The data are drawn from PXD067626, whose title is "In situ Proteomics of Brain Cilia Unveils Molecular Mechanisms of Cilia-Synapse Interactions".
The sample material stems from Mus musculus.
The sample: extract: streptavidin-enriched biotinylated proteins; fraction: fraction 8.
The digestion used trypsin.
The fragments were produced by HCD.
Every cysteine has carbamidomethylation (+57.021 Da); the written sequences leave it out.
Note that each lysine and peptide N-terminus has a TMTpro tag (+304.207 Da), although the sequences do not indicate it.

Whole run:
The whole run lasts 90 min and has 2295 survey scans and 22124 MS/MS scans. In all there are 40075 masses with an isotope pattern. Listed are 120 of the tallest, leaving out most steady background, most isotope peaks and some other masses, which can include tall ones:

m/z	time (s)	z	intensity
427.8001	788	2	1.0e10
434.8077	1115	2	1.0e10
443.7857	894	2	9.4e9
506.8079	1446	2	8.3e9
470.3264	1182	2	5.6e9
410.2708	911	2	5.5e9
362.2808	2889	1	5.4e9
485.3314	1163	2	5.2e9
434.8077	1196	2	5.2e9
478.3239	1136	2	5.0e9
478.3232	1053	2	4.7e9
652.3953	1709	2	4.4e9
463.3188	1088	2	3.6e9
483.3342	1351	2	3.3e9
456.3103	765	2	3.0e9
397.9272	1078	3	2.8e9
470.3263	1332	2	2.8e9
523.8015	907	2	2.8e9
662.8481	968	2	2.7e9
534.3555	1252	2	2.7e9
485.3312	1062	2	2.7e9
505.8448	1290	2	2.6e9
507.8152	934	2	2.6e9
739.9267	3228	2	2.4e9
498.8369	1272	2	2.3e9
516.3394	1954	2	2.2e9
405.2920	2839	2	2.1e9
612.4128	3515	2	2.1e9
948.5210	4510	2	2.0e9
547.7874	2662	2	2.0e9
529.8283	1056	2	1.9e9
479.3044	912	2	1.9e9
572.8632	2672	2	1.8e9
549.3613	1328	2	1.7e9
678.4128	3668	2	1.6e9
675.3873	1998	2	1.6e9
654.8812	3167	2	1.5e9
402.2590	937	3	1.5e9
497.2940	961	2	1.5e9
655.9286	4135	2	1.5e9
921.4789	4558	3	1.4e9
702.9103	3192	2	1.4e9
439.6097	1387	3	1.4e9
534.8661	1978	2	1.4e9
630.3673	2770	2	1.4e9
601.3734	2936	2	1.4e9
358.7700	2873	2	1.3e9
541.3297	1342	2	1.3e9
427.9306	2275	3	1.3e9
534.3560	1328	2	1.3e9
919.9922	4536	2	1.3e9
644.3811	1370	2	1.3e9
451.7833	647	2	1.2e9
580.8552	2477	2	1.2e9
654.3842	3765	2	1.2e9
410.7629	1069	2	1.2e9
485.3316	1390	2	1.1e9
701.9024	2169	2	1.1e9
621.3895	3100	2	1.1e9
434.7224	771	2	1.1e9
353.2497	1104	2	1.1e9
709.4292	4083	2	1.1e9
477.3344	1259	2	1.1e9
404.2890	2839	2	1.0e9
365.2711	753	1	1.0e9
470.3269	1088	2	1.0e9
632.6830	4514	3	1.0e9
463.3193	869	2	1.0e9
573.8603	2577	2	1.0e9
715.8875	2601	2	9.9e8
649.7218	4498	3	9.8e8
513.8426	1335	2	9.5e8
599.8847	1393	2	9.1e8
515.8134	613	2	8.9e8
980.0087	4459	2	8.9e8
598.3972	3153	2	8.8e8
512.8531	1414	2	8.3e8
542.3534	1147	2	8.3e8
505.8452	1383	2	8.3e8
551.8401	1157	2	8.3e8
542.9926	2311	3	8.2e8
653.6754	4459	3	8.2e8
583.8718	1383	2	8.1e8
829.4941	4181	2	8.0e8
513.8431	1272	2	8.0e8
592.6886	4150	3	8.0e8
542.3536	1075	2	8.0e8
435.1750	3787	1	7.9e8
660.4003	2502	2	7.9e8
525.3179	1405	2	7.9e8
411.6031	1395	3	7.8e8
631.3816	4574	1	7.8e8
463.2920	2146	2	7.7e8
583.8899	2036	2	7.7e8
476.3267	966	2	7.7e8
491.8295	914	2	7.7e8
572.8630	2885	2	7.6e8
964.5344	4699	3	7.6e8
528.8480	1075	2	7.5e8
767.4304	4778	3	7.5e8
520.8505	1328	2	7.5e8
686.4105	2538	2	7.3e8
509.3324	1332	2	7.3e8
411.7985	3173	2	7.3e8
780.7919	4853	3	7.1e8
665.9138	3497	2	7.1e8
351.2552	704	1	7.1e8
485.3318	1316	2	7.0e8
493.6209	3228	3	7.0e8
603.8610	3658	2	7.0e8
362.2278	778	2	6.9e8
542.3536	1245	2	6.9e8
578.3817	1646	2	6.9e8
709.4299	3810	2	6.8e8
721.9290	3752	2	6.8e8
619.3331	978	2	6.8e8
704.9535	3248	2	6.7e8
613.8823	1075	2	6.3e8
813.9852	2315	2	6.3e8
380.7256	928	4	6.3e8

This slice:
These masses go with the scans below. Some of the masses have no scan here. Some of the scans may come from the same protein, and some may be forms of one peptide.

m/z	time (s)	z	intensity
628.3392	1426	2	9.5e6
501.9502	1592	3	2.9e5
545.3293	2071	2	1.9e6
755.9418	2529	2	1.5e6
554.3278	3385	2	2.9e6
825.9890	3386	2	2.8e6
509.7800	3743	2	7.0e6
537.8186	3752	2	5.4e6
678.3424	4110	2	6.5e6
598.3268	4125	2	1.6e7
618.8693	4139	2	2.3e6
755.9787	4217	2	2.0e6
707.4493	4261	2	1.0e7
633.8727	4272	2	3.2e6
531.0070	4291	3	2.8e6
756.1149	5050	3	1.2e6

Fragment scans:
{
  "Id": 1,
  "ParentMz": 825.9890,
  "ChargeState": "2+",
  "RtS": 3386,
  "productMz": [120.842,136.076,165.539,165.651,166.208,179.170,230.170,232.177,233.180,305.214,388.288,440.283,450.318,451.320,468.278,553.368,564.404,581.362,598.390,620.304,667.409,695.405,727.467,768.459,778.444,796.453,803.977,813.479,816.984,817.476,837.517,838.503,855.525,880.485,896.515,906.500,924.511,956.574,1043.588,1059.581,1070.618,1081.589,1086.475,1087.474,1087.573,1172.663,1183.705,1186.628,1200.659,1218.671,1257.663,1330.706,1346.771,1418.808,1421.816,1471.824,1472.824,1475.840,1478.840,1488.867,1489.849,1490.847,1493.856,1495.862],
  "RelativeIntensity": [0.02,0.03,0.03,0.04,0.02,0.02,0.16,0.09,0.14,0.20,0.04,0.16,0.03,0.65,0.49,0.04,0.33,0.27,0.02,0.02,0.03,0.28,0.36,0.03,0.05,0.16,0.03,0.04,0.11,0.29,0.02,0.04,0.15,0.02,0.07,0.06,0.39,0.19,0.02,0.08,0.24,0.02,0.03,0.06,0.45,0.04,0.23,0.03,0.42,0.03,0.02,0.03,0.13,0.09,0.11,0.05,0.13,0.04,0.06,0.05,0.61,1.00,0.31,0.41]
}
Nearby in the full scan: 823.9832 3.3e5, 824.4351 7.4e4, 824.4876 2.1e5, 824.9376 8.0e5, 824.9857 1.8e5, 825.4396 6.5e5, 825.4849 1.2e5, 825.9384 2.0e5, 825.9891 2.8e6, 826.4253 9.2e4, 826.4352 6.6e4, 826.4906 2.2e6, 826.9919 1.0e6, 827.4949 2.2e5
Likeliest peptide: YLNTQYIK
How sure: 99%
From: Cullin-2 (Cul2, Q9D4H8)
Assignments: Imm-Y at 136.076 | whole tag at 305.214 | a1 at 440.283 | y1 at 451.320 | b1 at 468.278 | a2 at 553.368 | y2 at 564.404 | b2 at 581.362 | a3 at 667.409 | b3 at 695.405 | y3 at 727.467 | a4 at 768.459 | b4-H2O at 778.444 | b4 at 796.453 | precursor-H2O^2 at 816.984 | precursor-NH3^2 at 817.476 | y4-H2O at 837.517 | y4-NH3 at 838.503 | y4 at 855.525 | a5 at 896.515 | b5-H2O at 906.500 | b5 at 924.511 | y5 at 956.574 | a6 at 1059.581 | y6 at 1070.618 | b6 at 1087.573 | a7 at 1172.663 | y7 at 1183.705 | b7 at 1200.659

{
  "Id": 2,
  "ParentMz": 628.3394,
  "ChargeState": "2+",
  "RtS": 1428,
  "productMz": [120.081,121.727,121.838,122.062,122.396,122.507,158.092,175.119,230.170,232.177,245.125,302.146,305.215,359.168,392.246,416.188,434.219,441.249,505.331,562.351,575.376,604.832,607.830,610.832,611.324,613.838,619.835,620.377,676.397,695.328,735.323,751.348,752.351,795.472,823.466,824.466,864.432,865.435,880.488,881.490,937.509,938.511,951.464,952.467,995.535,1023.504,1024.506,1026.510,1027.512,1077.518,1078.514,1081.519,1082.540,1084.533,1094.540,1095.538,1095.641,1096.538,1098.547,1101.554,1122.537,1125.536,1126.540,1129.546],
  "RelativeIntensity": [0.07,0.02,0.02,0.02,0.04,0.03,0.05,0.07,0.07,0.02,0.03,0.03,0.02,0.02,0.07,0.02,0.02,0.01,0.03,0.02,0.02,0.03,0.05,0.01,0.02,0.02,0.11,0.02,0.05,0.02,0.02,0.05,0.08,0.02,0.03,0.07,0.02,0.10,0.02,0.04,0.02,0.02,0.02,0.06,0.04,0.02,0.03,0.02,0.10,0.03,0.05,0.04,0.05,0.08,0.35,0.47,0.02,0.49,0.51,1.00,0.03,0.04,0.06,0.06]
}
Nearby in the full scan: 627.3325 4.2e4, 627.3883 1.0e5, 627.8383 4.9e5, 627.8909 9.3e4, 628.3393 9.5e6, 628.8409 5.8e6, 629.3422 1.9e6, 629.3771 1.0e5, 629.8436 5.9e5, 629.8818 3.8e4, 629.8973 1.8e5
Likeliest peptide: SLGGGFGGGSR
How sure: 90%
From: Keratin, type I cytoskeletal 9 (KRT9, P35527, Homo sapiens) (or a close relative), a common contaminant
Assignments: Imm-F at 120.081 | y1-NH3 at 158.092 | y1 at 175.119 | y2-NH3 at 245.125 | y3-NH3 at 302.146 | whole tag at 305.215 | y4-NH3 at 359.168 | b1 at 392.246 | y5-NH3 at 416.188 | b2 at 505.331 | b3 at 562.351 | b5 at 676.397 | y9 at 751.348 | a6 at 795.472 | b6 at 823.466 | y10 at 864.432 | b7 at 880.488 | b8 at 937.509

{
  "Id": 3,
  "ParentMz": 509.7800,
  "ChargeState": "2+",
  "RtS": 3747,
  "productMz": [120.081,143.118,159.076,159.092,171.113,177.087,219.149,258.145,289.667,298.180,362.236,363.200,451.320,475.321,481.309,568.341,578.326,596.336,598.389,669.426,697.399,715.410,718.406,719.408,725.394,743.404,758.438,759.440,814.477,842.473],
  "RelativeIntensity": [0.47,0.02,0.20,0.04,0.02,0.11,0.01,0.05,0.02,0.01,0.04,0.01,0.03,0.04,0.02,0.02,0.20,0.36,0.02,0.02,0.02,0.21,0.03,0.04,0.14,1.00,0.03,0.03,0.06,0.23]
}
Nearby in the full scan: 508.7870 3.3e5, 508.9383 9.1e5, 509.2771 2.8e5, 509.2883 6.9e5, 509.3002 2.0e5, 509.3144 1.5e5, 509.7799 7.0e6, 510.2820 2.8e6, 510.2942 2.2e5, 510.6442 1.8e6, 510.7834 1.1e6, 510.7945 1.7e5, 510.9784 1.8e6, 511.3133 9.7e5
Likeliest peptide: GFSFVAS
How sure: 90%
From: Ribosomal protein S6 kinase alpha-2 (Rps6ka2, Q9WUT3)
Assignments: Imm-F at 120.081 | internal-VA-CO at 143.118 | y2-H2O at 159.076 | internal-VA at 171.113 | y2 at 177.087 | y3-H2O at 258.145 | b1 at 362.236 | a2 at 481.309 | a3 at 568.341 | b3-H2O at 578.326 | b3 at 596.336 | a4 at 715.410 | b4-H2O at 725.394 | b4 at 743.404 | a5 at 814.477 | b5 at 842.473

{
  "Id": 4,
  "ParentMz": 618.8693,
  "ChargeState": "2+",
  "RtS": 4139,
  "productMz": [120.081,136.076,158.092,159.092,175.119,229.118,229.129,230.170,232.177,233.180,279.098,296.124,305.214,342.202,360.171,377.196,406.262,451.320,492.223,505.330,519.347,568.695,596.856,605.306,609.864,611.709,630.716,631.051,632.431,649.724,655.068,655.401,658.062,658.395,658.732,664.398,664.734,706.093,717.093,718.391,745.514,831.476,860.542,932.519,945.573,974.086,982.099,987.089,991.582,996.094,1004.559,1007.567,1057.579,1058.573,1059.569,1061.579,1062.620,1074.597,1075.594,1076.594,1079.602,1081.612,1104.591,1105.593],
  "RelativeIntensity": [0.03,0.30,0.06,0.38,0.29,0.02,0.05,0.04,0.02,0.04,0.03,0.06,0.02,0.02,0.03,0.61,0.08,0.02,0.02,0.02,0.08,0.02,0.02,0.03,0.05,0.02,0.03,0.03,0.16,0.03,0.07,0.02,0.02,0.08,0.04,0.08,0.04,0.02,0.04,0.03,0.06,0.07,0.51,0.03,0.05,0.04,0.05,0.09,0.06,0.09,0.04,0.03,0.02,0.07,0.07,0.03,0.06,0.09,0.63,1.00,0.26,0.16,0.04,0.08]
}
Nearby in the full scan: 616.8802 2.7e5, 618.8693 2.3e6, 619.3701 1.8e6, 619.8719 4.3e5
Likeliest peptide: TLLLDMAR
How sure: 99%
From: Kinase non-catalytic C-lobe domain-containing protein 1 (Kndc1, Q0KK55)
Assignments: y1-NH3 at 158.092 | y1 at 175.119 | y2-NH3 at 229.129 | whole tag at 305.214 | internal-LLD at 342.202 | y3-NH3 at 360.171 | y3 at 377.196 | b1 at 406.262 | y4 at 492.223 | b2 at 519.347 | y5 at 605.306 | precursor-H2O^2 at 609.864 | b3 at 632.431 | y6 at 718.391 | b4 at 745.514 | y7 at 831.476 | b5 at 860.542 | b6 at 991.582 | b7 at 1062.620

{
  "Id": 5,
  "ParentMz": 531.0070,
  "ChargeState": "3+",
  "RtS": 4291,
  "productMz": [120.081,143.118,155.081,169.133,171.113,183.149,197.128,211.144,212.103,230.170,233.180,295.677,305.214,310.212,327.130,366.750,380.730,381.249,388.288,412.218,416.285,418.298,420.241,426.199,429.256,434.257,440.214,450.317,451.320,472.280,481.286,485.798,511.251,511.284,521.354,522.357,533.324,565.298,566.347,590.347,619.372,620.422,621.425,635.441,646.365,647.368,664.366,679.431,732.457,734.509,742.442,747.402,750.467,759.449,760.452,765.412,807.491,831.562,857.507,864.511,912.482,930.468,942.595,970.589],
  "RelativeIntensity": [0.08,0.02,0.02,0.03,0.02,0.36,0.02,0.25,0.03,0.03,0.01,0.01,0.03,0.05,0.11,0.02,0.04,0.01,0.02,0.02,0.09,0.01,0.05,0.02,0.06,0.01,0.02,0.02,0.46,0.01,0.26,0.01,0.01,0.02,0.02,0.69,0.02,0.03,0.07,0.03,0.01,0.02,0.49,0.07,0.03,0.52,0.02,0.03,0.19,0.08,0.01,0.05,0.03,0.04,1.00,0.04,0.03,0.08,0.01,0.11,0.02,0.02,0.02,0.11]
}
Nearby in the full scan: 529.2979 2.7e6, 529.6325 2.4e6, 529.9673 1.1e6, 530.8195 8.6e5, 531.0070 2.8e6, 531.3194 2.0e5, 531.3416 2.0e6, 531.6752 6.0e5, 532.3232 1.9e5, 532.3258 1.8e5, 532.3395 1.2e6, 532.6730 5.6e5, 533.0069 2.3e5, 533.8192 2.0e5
Likeliest peptide: DLGGLPIVAK
How sure: 99%
From: Armadillo repeat-containing X-linked protein 3 (Armcx3, Q8BHS6)
Assignments: internal-LG-CO at 143.118 | internal-LG at 171.113 | internal-LP-CO at 183.149 | internal-LP at 211.144 | whole tag at 305.214 | internal-PIV at 310.212 | internal-GLPI at 381.249 | y5^2 at 416.285 | b1 at 420.241 | y1 at 451.320 | y2 at 522.357 | b2 at 533.324 | b3 at 590.347 | a4 at 619.372 | y3 at 621.425 | b4 at 647.368 | a5 at 732.457 | y4 at 734.509 | b5-H2O at 742.442 | b5 at 760.452 | y5 at 831.562 | b6 at 857.507 | a7 at 942.595 | b7 at 970.589

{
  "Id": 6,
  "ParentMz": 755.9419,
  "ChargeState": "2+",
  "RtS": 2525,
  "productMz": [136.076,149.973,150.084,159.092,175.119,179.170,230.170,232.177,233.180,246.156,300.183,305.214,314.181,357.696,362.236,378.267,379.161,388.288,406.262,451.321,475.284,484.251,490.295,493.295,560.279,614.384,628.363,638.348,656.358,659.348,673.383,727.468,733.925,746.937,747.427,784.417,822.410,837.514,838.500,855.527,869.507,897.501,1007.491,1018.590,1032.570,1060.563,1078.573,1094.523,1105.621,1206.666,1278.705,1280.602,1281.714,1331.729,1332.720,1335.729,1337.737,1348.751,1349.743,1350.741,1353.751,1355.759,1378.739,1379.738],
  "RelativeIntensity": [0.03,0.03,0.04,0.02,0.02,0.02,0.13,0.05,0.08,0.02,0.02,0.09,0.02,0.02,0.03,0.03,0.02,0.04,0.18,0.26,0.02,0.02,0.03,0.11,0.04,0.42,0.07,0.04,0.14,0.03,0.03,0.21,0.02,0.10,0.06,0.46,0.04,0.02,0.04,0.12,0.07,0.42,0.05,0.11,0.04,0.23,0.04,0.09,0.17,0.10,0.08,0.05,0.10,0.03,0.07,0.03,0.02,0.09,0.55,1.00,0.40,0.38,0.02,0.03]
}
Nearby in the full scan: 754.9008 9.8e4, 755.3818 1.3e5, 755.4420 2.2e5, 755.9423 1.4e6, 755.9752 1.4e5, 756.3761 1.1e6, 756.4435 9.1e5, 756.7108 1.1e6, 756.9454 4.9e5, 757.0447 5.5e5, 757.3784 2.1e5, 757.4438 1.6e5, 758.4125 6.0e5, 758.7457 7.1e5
Likeliest peptide: TSYQIYK
How sure: 99%
From: Tetratricopeptide repeat protein 39B (Ttc39b, Q8BYY4)
Assignments: Imm-Y at 136.076 | whole tag at 305.214 | a1 at 378.267 | internal-SYQ at 379.161 | b1 at 406.262 | y1 at 451.321 | b2-H2O at 475.284 | b2 at 493.295 | y2 at 614.384 | a3 at 628.363 | b3-H2O at 638.348 | b3 at 656.358 | y3 at 727.468 | precursor-H2O^2 at 746.937 | precursor-NH3^2 at 747.427 | b4 at 784.417 | y4-H2O at 837.514 | y4-NH3 at 838.500 | y4 at 855.527 | a5 at 869.507 | b5 at 897.501 | y5 at 1018.590 | a6 at 1032.570 | b6 at 1060.563 | y6 at 1105.621

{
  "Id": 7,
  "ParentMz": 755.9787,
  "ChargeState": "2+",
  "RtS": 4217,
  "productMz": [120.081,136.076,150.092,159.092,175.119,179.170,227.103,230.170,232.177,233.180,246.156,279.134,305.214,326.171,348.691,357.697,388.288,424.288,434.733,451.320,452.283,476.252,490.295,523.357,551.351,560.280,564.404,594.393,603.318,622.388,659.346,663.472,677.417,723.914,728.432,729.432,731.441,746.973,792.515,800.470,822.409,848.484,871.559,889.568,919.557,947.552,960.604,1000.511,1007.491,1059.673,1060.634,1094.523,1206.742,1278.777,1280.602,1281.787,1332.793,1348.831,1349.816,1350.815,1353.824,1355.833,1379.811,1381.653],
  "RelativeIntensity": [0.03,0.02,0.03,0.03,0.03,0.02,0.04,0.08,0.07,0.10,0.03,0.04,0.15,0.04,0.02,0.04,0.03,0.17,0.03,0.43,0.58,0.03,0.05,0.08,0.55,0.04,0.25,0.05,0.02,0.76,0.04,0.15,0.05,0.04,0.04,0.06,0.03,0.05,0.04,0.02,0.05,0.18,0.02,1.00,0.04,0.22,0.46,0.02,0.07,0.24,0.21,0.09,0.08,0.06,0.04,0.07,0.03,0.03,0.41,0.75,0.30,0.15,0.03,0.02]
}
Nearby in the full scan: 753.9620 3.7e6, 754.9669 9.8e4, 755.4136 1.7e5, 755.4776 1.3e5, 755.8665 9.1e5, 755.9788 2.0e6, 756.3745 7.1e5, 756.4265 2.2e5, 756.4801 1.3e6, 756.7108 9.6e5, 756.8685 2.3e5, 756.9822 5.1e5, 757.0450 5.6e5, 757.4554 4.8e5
Likeliest peptide: FVAPEVLK
How sure: 99%
From: Ribosomal protein S6 kinase alpha-2 (Rps6ka2, Q9WUT3) (or a close relative)
Assignments: Imm-F at 120.081 | internal-PE at 227.103 | whole tag at 305.214 | internal-PEV at 326.171 | a1 at 424.288 | y1 at 451.320 | b1 at 452.283 | a2 at 523.357 | b2 at 551.351 | y2 at 564.404 | a3 at 594.393 | b3 at 622.388 | y3 at 663.472 | precursor-H2O^2 at 746.973 | y4 at 792.515 | b5 at 848.484 | y5-H2O at 871.559 | y5 at 889.568 | a6 at 919.557 | b6 at 947.552 | y6 at 960.604 | y7 at 1059.673 | b7 at 1060.634

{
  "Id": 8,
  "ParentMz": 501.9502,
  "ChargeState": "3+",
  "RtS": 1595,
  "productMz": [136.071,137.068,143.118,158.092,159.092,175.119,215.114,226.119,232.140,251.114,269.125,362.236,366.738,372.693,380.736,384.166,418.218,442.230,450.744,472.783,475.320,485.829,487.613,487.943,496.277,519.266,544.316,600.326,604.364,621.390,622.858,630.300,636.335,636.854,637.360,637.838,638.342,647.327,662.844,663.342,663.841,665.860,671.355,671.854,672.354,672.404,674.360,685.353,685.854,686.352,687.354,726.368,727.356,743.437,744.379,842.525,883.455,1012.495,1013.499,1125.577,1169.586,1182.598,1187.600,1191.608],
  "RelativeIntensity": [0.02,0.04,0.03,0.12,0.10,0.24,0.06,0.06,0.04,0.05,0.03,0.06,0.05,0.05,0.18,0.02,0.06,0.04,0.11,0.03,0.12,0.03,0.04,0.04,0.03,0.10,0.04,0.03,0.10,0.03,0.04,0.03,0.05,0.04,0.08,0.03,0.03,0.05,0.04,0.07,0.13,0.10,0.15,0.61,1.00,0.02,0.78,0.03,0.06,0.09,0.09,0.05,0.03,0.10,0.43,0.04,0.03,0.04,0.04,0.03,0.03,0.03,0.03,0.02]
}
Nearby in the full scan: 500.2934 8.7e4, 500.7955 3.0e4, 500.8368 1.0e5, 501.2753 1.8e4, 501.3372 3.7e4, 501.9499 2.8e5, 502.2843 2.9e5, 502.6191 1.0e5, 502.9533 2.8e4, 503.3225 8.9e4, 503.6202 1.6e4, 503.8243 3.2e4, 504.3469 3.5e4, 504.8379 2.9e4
Likeliest peptide: GLERPQTWGR
How sure: 99%
From: Erythrocyte membrane protein band 4.1 like 1 (Epb41l1, E9PV14)
Assignments: y1-NH3 at 158.092 | Imm-W at 159.092 | y1 at 175.119 | y2-NH3 at 215.114 | y2 at 232.140 | b1 at 362.236 | y6^2 at 372.693 | b4^2 at 380.736 | y3 at 418.218 | y7-NH3^2 at 442.230 | y7^2 at 450.744 | b2 at 475.320 | precursor-NH3^3 at 496.277 | y4 at 519.266 | b3 at 604.364 | y5-NH3 at 630.300 | b8^2 at 636.854 | y5 at 647.327 | y6-H2O at 726.368 | y6-NH3 at 727.356 | b4-NH3 at 743.437 | y6 at 744.379 | y7-NH3 at 883.455 | y8-NH3 at 1012.495 | y8-NH3 iso1 at 1013.499 | y9-NH3 at 1125.577

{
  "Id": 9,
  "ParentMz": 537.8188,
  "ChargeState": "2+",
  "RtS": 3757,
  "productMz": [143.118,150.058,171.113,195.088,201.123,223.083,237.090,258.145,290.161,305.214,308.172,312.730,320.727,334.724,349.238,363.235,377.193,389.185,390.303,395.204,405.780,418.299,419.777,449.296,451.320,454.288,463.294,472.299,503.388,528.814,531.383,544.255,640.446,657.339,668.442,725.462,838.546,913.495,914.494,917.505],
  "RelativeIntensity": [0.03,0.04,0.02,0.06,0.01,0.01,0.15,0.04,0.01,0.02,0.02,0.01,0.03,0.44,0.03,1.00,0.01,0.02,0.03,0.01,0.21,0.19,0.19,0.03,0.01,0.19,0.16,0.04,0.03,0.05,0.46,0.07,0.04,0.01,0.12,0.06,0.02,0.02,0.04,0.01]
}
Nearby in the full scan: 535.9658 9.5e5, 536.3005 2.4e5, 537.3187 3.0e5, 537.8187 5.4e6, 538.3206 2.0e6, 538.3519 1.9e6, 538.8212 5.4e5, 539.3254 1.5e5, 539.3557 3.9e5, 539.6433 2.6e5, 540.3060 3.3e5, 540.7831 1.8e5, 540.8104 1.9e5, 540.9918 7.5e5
Likeliest peptide: LIHGLSM
How sure: 98%
From: Cullin-2 (Cul2, Q9D4H8)
Assignments: internal-GL-CO at 143.118 | y1 at 150.058 | internal-GL at 171.113 | internal-HG at 195.088 | internal-LS at 201.123 | y2 at 237.090 | internal-GLS at 258.145 | whole tag at 305.214 | internal-IHG at 308.172 | b4^2 at 363.235 | y4-H2O at 389.185 | a1 at 390.303 | internal-HGLS at 395.204 | b1 at 418.299 | b5^2 at 419.777 | b6-H2O^2 at 454.288 | b6^2 at 463.294 | a2 at 503.388 | precursor-H2O^2 at 528.814 | b2 at 531.383 | y5 at 544.255 | a3 at 640.446 | y6 at 657.339 | b3 at 668.442 | b4 at 725.462 | b5 at 838.546

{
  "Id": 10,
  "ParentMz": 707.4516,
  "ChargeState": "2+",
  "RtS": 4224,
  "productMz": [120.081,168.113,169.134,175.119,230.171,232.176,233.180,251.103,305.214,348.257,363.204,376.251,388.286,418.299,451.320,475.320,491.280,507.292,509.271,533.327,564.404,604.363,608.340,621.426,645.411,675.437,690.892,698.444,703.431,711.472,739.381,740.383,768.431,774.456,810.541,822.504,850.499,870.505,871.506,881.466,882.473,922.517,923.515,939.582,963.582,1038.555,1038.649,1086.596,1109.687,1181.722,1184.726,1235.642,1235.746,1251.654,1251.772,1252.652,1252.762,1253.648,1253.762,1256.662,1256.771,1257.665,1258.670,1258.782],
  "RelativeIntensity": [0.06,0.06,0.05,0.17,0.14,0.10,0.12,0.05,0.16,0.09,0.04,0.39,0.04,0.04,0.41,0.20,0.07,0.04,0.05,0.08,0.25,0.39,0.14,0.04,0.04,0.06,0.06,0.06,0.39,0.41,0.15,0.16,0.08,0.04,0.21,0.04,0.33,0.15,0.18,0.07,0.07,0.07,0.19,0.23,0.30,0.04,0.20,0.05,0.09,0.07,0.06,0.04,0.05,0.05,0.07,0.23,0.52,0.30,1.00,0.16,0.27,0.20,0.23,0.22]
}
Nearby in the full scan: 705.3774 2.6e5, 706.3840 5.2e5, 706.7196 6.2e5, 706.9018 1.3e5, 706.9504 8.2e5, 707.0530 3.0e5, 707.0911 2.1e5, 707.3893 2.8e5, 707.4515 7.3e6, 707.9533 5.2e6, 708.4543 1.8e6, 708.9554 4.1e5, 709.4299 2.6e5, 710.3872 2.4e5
Likeliest peptide: AVEVFLK
How sure: 99%
From: Kinase non-catalytic C-lobe domain-containing protein 1 (Kndc1, Q0KK55)
Assignments: Imm-F at 120.081 | whole tag at 305.214 | a1 at 348.257 | b1 at 376.251 | y1 at 451.320 | b2 at 475.320 | y2 at 564.404 | b3 at 604.363 | a4 at 675.437 | precursor-H2O^2 at 698.444 | b4 at 703.431 | y3 at 711.472 | y4 at 810.541 | a5 at 822.504 | b5 at 850.499 | y5 at 939.582 | b6 at 963.582 | y6 at 1038.649

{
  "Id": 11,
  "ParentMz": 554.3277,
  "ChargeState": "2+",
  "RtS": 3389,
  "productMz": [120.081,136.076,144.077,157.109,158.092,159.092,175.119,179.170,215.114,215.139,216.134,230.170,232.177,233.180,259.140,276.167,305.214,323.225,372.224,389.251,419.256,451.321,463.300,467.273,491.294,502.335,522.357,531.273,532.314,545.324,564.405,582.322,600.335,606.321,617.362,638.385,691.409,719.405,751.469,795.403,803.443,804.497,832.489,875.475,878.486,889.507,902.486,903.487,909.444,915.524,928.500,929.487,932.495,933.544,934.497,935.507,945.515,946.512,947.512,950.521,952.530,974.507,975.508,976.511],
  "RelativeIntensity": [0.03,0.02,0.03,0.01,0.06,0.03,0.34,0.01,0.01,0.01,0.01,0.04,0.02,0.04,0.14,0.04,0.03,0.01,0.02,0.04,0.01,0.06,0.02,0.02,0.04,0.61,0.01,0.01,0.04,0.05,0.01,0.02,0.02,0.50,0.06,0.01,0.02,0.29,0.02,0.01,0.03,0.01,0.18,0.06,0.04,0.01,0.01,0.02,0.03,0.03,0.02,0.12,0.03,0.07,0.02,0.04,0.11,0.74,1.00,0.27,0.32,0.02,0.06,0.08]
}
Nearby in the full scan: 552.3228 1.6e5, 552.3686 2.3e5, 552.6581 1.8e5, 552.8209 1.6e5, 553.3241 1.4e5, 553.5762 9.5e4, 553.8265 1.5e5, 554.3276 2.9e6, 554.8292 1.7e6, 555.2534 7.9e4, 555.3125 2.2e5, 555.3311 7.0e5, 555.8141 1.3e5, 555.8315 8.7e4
Likeliest peptide: unknown

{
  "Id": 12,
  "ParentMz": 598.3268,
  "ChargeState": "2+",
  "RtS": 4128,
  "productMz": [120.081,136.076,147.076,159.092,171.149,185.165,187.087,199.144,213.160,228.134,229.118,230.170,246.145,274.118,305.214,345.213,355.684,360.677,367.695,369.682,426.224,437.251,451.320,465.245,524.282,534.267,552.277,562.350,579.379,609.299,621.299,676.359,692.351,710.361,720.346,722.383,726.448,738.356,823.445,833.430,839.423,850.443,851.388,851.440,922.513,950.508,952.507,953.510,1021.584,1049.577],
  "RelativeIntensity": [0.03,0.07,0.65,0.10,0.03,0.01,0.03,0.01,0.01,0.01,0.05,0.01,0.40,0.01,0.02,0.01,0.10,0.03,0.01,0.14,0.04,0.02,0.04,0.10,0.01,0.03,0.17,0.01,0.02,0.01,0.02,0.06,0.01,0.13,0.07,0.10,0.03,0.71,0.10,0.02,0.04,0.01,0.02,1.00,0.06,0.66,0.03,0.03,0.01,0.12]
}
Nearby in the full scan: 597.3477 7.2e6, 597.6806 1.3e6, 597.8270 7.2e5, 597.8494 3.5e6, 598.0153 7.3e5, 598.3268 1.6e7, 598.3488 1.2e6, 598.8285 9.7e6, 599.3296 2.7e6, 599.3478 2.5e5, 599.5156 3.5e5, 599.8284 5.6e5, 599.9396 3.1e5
Likeliest peptide: CSWLVVQ
How sure: 99%
From: Farnesyl pyrophosphate synthase (Fdps, Q920E5)
Assignments: y1 at 147.076 | Imm-W at 159.092 | internal-VV-CO at 171.149 | internal-LV-CO at 185.165 | internal-VV at 199.144 | internal-LV at 213.160 | y2-H2O at 228.134 | y2-NH3 at 229.118 | y2 at 246.145 | internal-SW at 274.118 | whole tag at 305.214 | y3 at 345.213 | a1 at 437.251 | b1 at 465.245 | a2 at 524.282 | b2-H2O at 534.267 | b2 at 552.277 | a3 at 710.361 | b3-H2O at 720.346 | b3 at 738.356 | a4 at 823.445 | b4-H2O at 833.430 | b4 at 851.440 | a5 at 922.513 | b5 at 950.508 | a6 at 1021.584 | b6 at 1049.577

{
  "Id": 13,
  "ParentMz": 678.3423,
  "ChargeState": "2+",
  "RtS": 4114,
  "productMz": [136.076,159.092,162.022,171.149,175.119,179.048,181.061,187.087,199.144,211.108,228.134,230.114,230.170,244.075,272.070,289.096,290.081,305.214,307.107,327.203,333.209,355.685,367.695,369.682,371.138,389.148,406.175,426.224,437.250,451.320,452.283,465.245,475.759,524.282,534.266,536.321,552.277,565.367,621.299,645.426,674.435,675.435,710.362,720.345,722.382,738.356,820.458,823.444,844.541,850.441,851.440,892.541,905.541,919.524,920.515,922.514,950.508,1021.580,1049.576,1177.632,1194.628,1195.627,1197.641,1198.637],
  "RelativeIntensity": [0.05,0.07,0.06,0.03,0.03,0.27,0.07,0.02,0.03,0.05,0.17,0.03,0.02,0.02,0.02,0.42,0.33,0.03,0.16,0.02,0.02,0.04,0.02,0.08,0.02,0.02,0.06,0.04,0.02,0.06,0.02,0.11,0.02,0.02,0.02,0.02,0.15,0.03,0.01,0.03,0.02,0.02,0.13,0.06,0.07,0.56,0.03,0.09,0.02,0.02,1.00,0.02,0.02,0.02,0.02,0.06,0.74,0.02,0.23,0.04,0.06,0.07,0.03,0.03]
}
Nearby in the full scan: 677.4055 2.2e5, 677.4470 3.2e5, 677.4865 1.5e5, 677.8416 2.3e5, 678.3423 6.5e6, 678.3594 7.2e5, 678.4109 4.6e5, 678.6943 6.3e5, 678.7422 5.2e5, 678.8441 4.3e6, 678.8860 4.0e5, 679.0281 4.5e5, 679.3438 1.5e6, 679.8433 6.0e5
Compared with scan 12, this peptide measures about 160.03 Da heavier. Shared peaks include scan 12's b1, b2, b3, b4, b5 and b6. Shifted by that mass: scan 12's y1 to 307.107 (y2 here), y2 to 406.175 (y3 here).
Likeliest peptide: CSWLVVQC
How sure: 99%
From: Farnesyl pyrophosphate synthase (Fdps, Q920E5)
Assignments: Imm-W at 159.092 | internal-VV-CO at 171.149 | y1 at 179.048 | internal-VV at 199.144 | internal-VQ at 228.134 | y2-H2O at 289.096 | y2-NH3 at 290.081 | whole tag at 305.214 | y2 at 307.107 | internal-VVQ at 327.203 | y3-NH3 at 389.148 | y3 at 406.175 | a1 at 437.250 | b1 at 465.245 | a2 at 524.282 | b2-H2O at 534.266 | b2 at 552.277 | a3 at 710.362 | b3-H2O at 720.345 | b3 at 738.356 | a4 at 823.444 | b4 at 851.440 | a5 at 922.514 | b5 at 950.508 | a6 at 1021.580 | b6 at 1049.576 | b7 at 1177.632

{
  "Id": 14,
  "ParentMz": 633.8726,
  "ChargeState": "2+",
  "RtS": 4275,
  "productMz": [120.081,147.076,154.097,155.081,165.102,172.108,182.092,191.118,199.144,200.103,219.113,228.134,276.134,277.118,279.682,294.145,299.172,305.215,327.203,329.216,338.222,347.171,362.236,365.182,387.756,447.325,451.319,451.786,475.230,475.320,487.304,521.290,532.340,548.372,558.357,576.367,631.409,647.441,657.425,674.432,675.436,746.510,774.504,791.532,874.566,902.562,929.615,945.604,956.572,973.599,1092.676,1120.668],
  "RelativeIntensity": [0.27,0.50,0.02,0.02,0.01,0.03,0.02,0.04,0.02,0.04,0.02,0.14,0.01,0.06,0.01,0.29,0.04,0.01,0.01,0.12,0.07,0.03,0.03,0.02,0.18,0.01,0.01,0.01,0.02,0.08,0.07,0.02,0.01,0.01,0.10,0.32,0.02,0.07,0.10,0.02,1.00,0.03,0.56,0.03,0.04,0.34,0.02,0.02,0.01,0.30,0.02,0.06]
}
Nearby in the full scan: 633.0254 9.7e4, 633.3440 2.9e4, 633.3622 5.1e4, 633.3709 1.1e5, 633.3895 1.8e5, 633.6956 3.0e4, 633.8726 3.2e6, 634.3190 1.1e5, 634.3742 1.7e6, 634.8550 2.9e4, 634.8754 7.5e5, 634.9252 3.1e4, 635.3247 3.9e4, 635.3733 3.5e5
Likeliest peptide: GLTVVQAFQ
How sure: 99%
From: Farnesyl pyrophosphate synthase (Fdps, Q920E5)
Assignments: Imm-F at 120.081 | y1 at 147.076 | internal-QA-CO at 172.108 | internal-AF-CO at 191.118 | internal-VV at 199.144 | internal-QA at 200.103 | internal-AF at 219.113 | internal-VQ at 228.134 | y2-H2O at 276.134 | y2-NH3 at 277.118 | y2 at 294.145 | internal-VQA at 299.172 | whole tag at 305.215 | internal-VVQ at 327.203 | y3-H2O at 347.171 | b1 at 362.236 | y3 at 365.182 | a2 at 447.325 | y4-H2O at 475.230 | b2 at 475.320 | a3 at 548.372 | b3-H2O at 558.357 | b3 at 576.367 | a4 at 647.441 | b4-H2O at 657.425 | b4 at 675.436 | a5 at 746.510 | b5 at 774.504 | a6 at 874.566 | b6 at 902.562 | a7 at 945.604 | b7-NH3 at 956.572 | b7 at 973.599 | a8 at 1092.676 | b8 at 1120.668

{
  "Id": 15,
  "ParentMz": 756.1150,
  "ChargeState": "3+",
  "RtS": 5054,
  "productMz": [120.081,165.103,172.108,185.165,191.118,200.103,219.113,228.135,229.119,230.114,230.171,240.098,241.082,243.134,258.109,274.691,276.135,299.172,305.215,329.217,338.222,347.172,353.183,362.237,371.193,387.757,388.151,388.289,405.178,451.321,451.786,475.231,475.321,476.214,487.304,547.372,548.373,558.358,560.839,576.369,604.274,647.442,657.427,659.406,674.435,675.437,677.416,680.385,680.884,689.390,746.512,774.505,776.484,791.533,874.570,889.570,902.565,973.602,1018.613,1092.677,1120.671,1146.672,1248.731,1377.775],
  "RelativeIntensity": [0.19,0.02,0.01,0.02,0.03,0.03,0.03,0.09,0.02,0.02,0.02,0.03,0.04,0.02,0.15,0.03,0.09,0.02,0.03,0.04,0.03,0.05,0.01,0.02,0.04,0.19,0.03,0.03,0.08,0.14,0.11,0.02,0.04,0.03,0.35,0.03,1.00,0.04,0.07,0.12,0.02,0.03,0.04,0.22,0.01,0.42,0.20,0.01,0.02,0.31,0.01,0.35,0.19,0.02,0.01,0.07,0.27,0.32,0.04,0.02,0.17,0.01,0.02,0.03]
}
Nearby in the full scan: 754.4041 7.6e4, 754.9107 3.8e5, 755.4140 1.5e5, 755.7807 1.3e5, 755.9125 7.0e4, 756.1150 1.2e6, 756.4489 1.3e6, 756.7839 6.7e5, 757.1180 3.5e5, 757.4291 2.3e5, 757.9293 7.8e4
Compared with scan 14, this peptide measures about 999.59 Da heavier. The peaks in common include scan 14's b1, b2, b3, b4, b5, b6, b7 and b8. Moved by the same mass: that scan's y1 to 1146.672 (y7 here).
Likeliest peptide: GLTVVQAFQELVEPK
How sure: 99%
From: Farnesyl pyrophosphate synthase (Fdps, Q920E5)
Assignments: Imm-F at 120.081 | internal-QA-CO at 172.108 | internal-AF-CO at 191.118 | internal-QA at 200.103 | internal-AF at 219.113 | internal-VQ at 228.135 | internal-VE at 229.119 | internal-QE-CO at 230.114 | internal-QE-H2O at 240.098 | internal-EL at 243.134 | internal-QE at 258.109 | y2^2 at 274.691 | internal-FQ at 276.135 | internal-VQA at 299.172 | whole tag at 305.215 | internal-QAF at 347.172 | internal-QEL-H2O at 353.183 | b1 at 362.237 | internal-QEL at 371.193 | internal-FQE at 405.178 | y1 at 451.321 | internal-QAFQ at 475.231 | b2 at 475.321 | internal-AFQE at 476.214 | y2 at 548.373 | b3-H2O at 558.358 | b3 at 576.369 | a4 at 647.442 | b4-H2O at 657.427 | y3-H2O at 659.406 | b4 at 675.437 | y3 at 677.416 | a5 at 746.512 | b5 at 774.505 | y4 at 776.484 | a6 at 874.570 | y5 at 889.570 | b6 at 902.565 | b7 at 973.602 | y6 at 1018.613 | a8 at 1092.677 | b8 at 1120.671 | y7 at 1146.672 | b9 at 1248.731 | b10 at 1377.775

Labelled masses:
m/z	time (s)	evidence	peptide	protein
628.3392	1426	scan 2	SLGGGFGGGSR	KRT9 of Homo sapiens (or a close relative), a contaminant
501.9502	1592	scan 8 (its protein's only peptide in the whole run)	GLERPQTWGR	Epb41l1 (rests on one peptide)
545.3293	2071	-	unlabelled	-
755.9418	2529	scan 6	TSYQIYK	Ttc39b
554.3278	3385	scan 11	unlabelled	-
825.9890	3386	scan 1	YLNTQYIK	Cul2
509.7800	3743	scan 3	GFSFVAS	Rps6ka2
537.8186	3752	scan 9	LIHGLSM	Cul2
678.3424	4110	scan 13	CSWLVVQC	Fdps
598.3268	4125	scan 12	CSWLVVQ	Fdps
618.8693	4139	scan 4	TLLLDMAR	Kndc1
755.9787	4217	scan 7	FVAPEVLK	Rps6ka2 (or a close relative)
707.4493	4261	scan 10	AVEVFLK	Kndc1
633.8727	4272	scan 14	GLTVVQAFQ	Fdps
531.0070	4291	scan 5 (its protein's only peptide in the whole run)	DLGGLPIVAK	Armcx3 (rests on one peptide)
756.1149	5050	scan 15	GLTVVQAFQELVEPK	Fdps

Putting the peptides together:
- Scans 1 and 9: 2 peptides of Cullin-2 (Cul2, Q9D4H8). These scans cover residues 107-114 and 443-449 of its 745 residues.
- Scans 3 and 7: 2 peptides of Ribosomal protein S6 kinase alpha-2 (Rps6ka2, Q9WUT3). These scans cover residues 375-381 and 577-584 of its 733 residues. 1 of the peptides could also come from a close relative.
- Scans 4 and 10: 2 peptides of Kinase non-catalytic C-lobe domain-containing protein 1 (Kndc1, Q0KK55). These scans cover residues 569-576 and 1611-1617 of its 1742 residues.
- Scans 12, 13, 14 and 15: 4 peptides of Farnesyl pyrophosphate synthase (Fdps, Q920E5). These scans cover residues 61-75 and 267-274 of its 353 residues.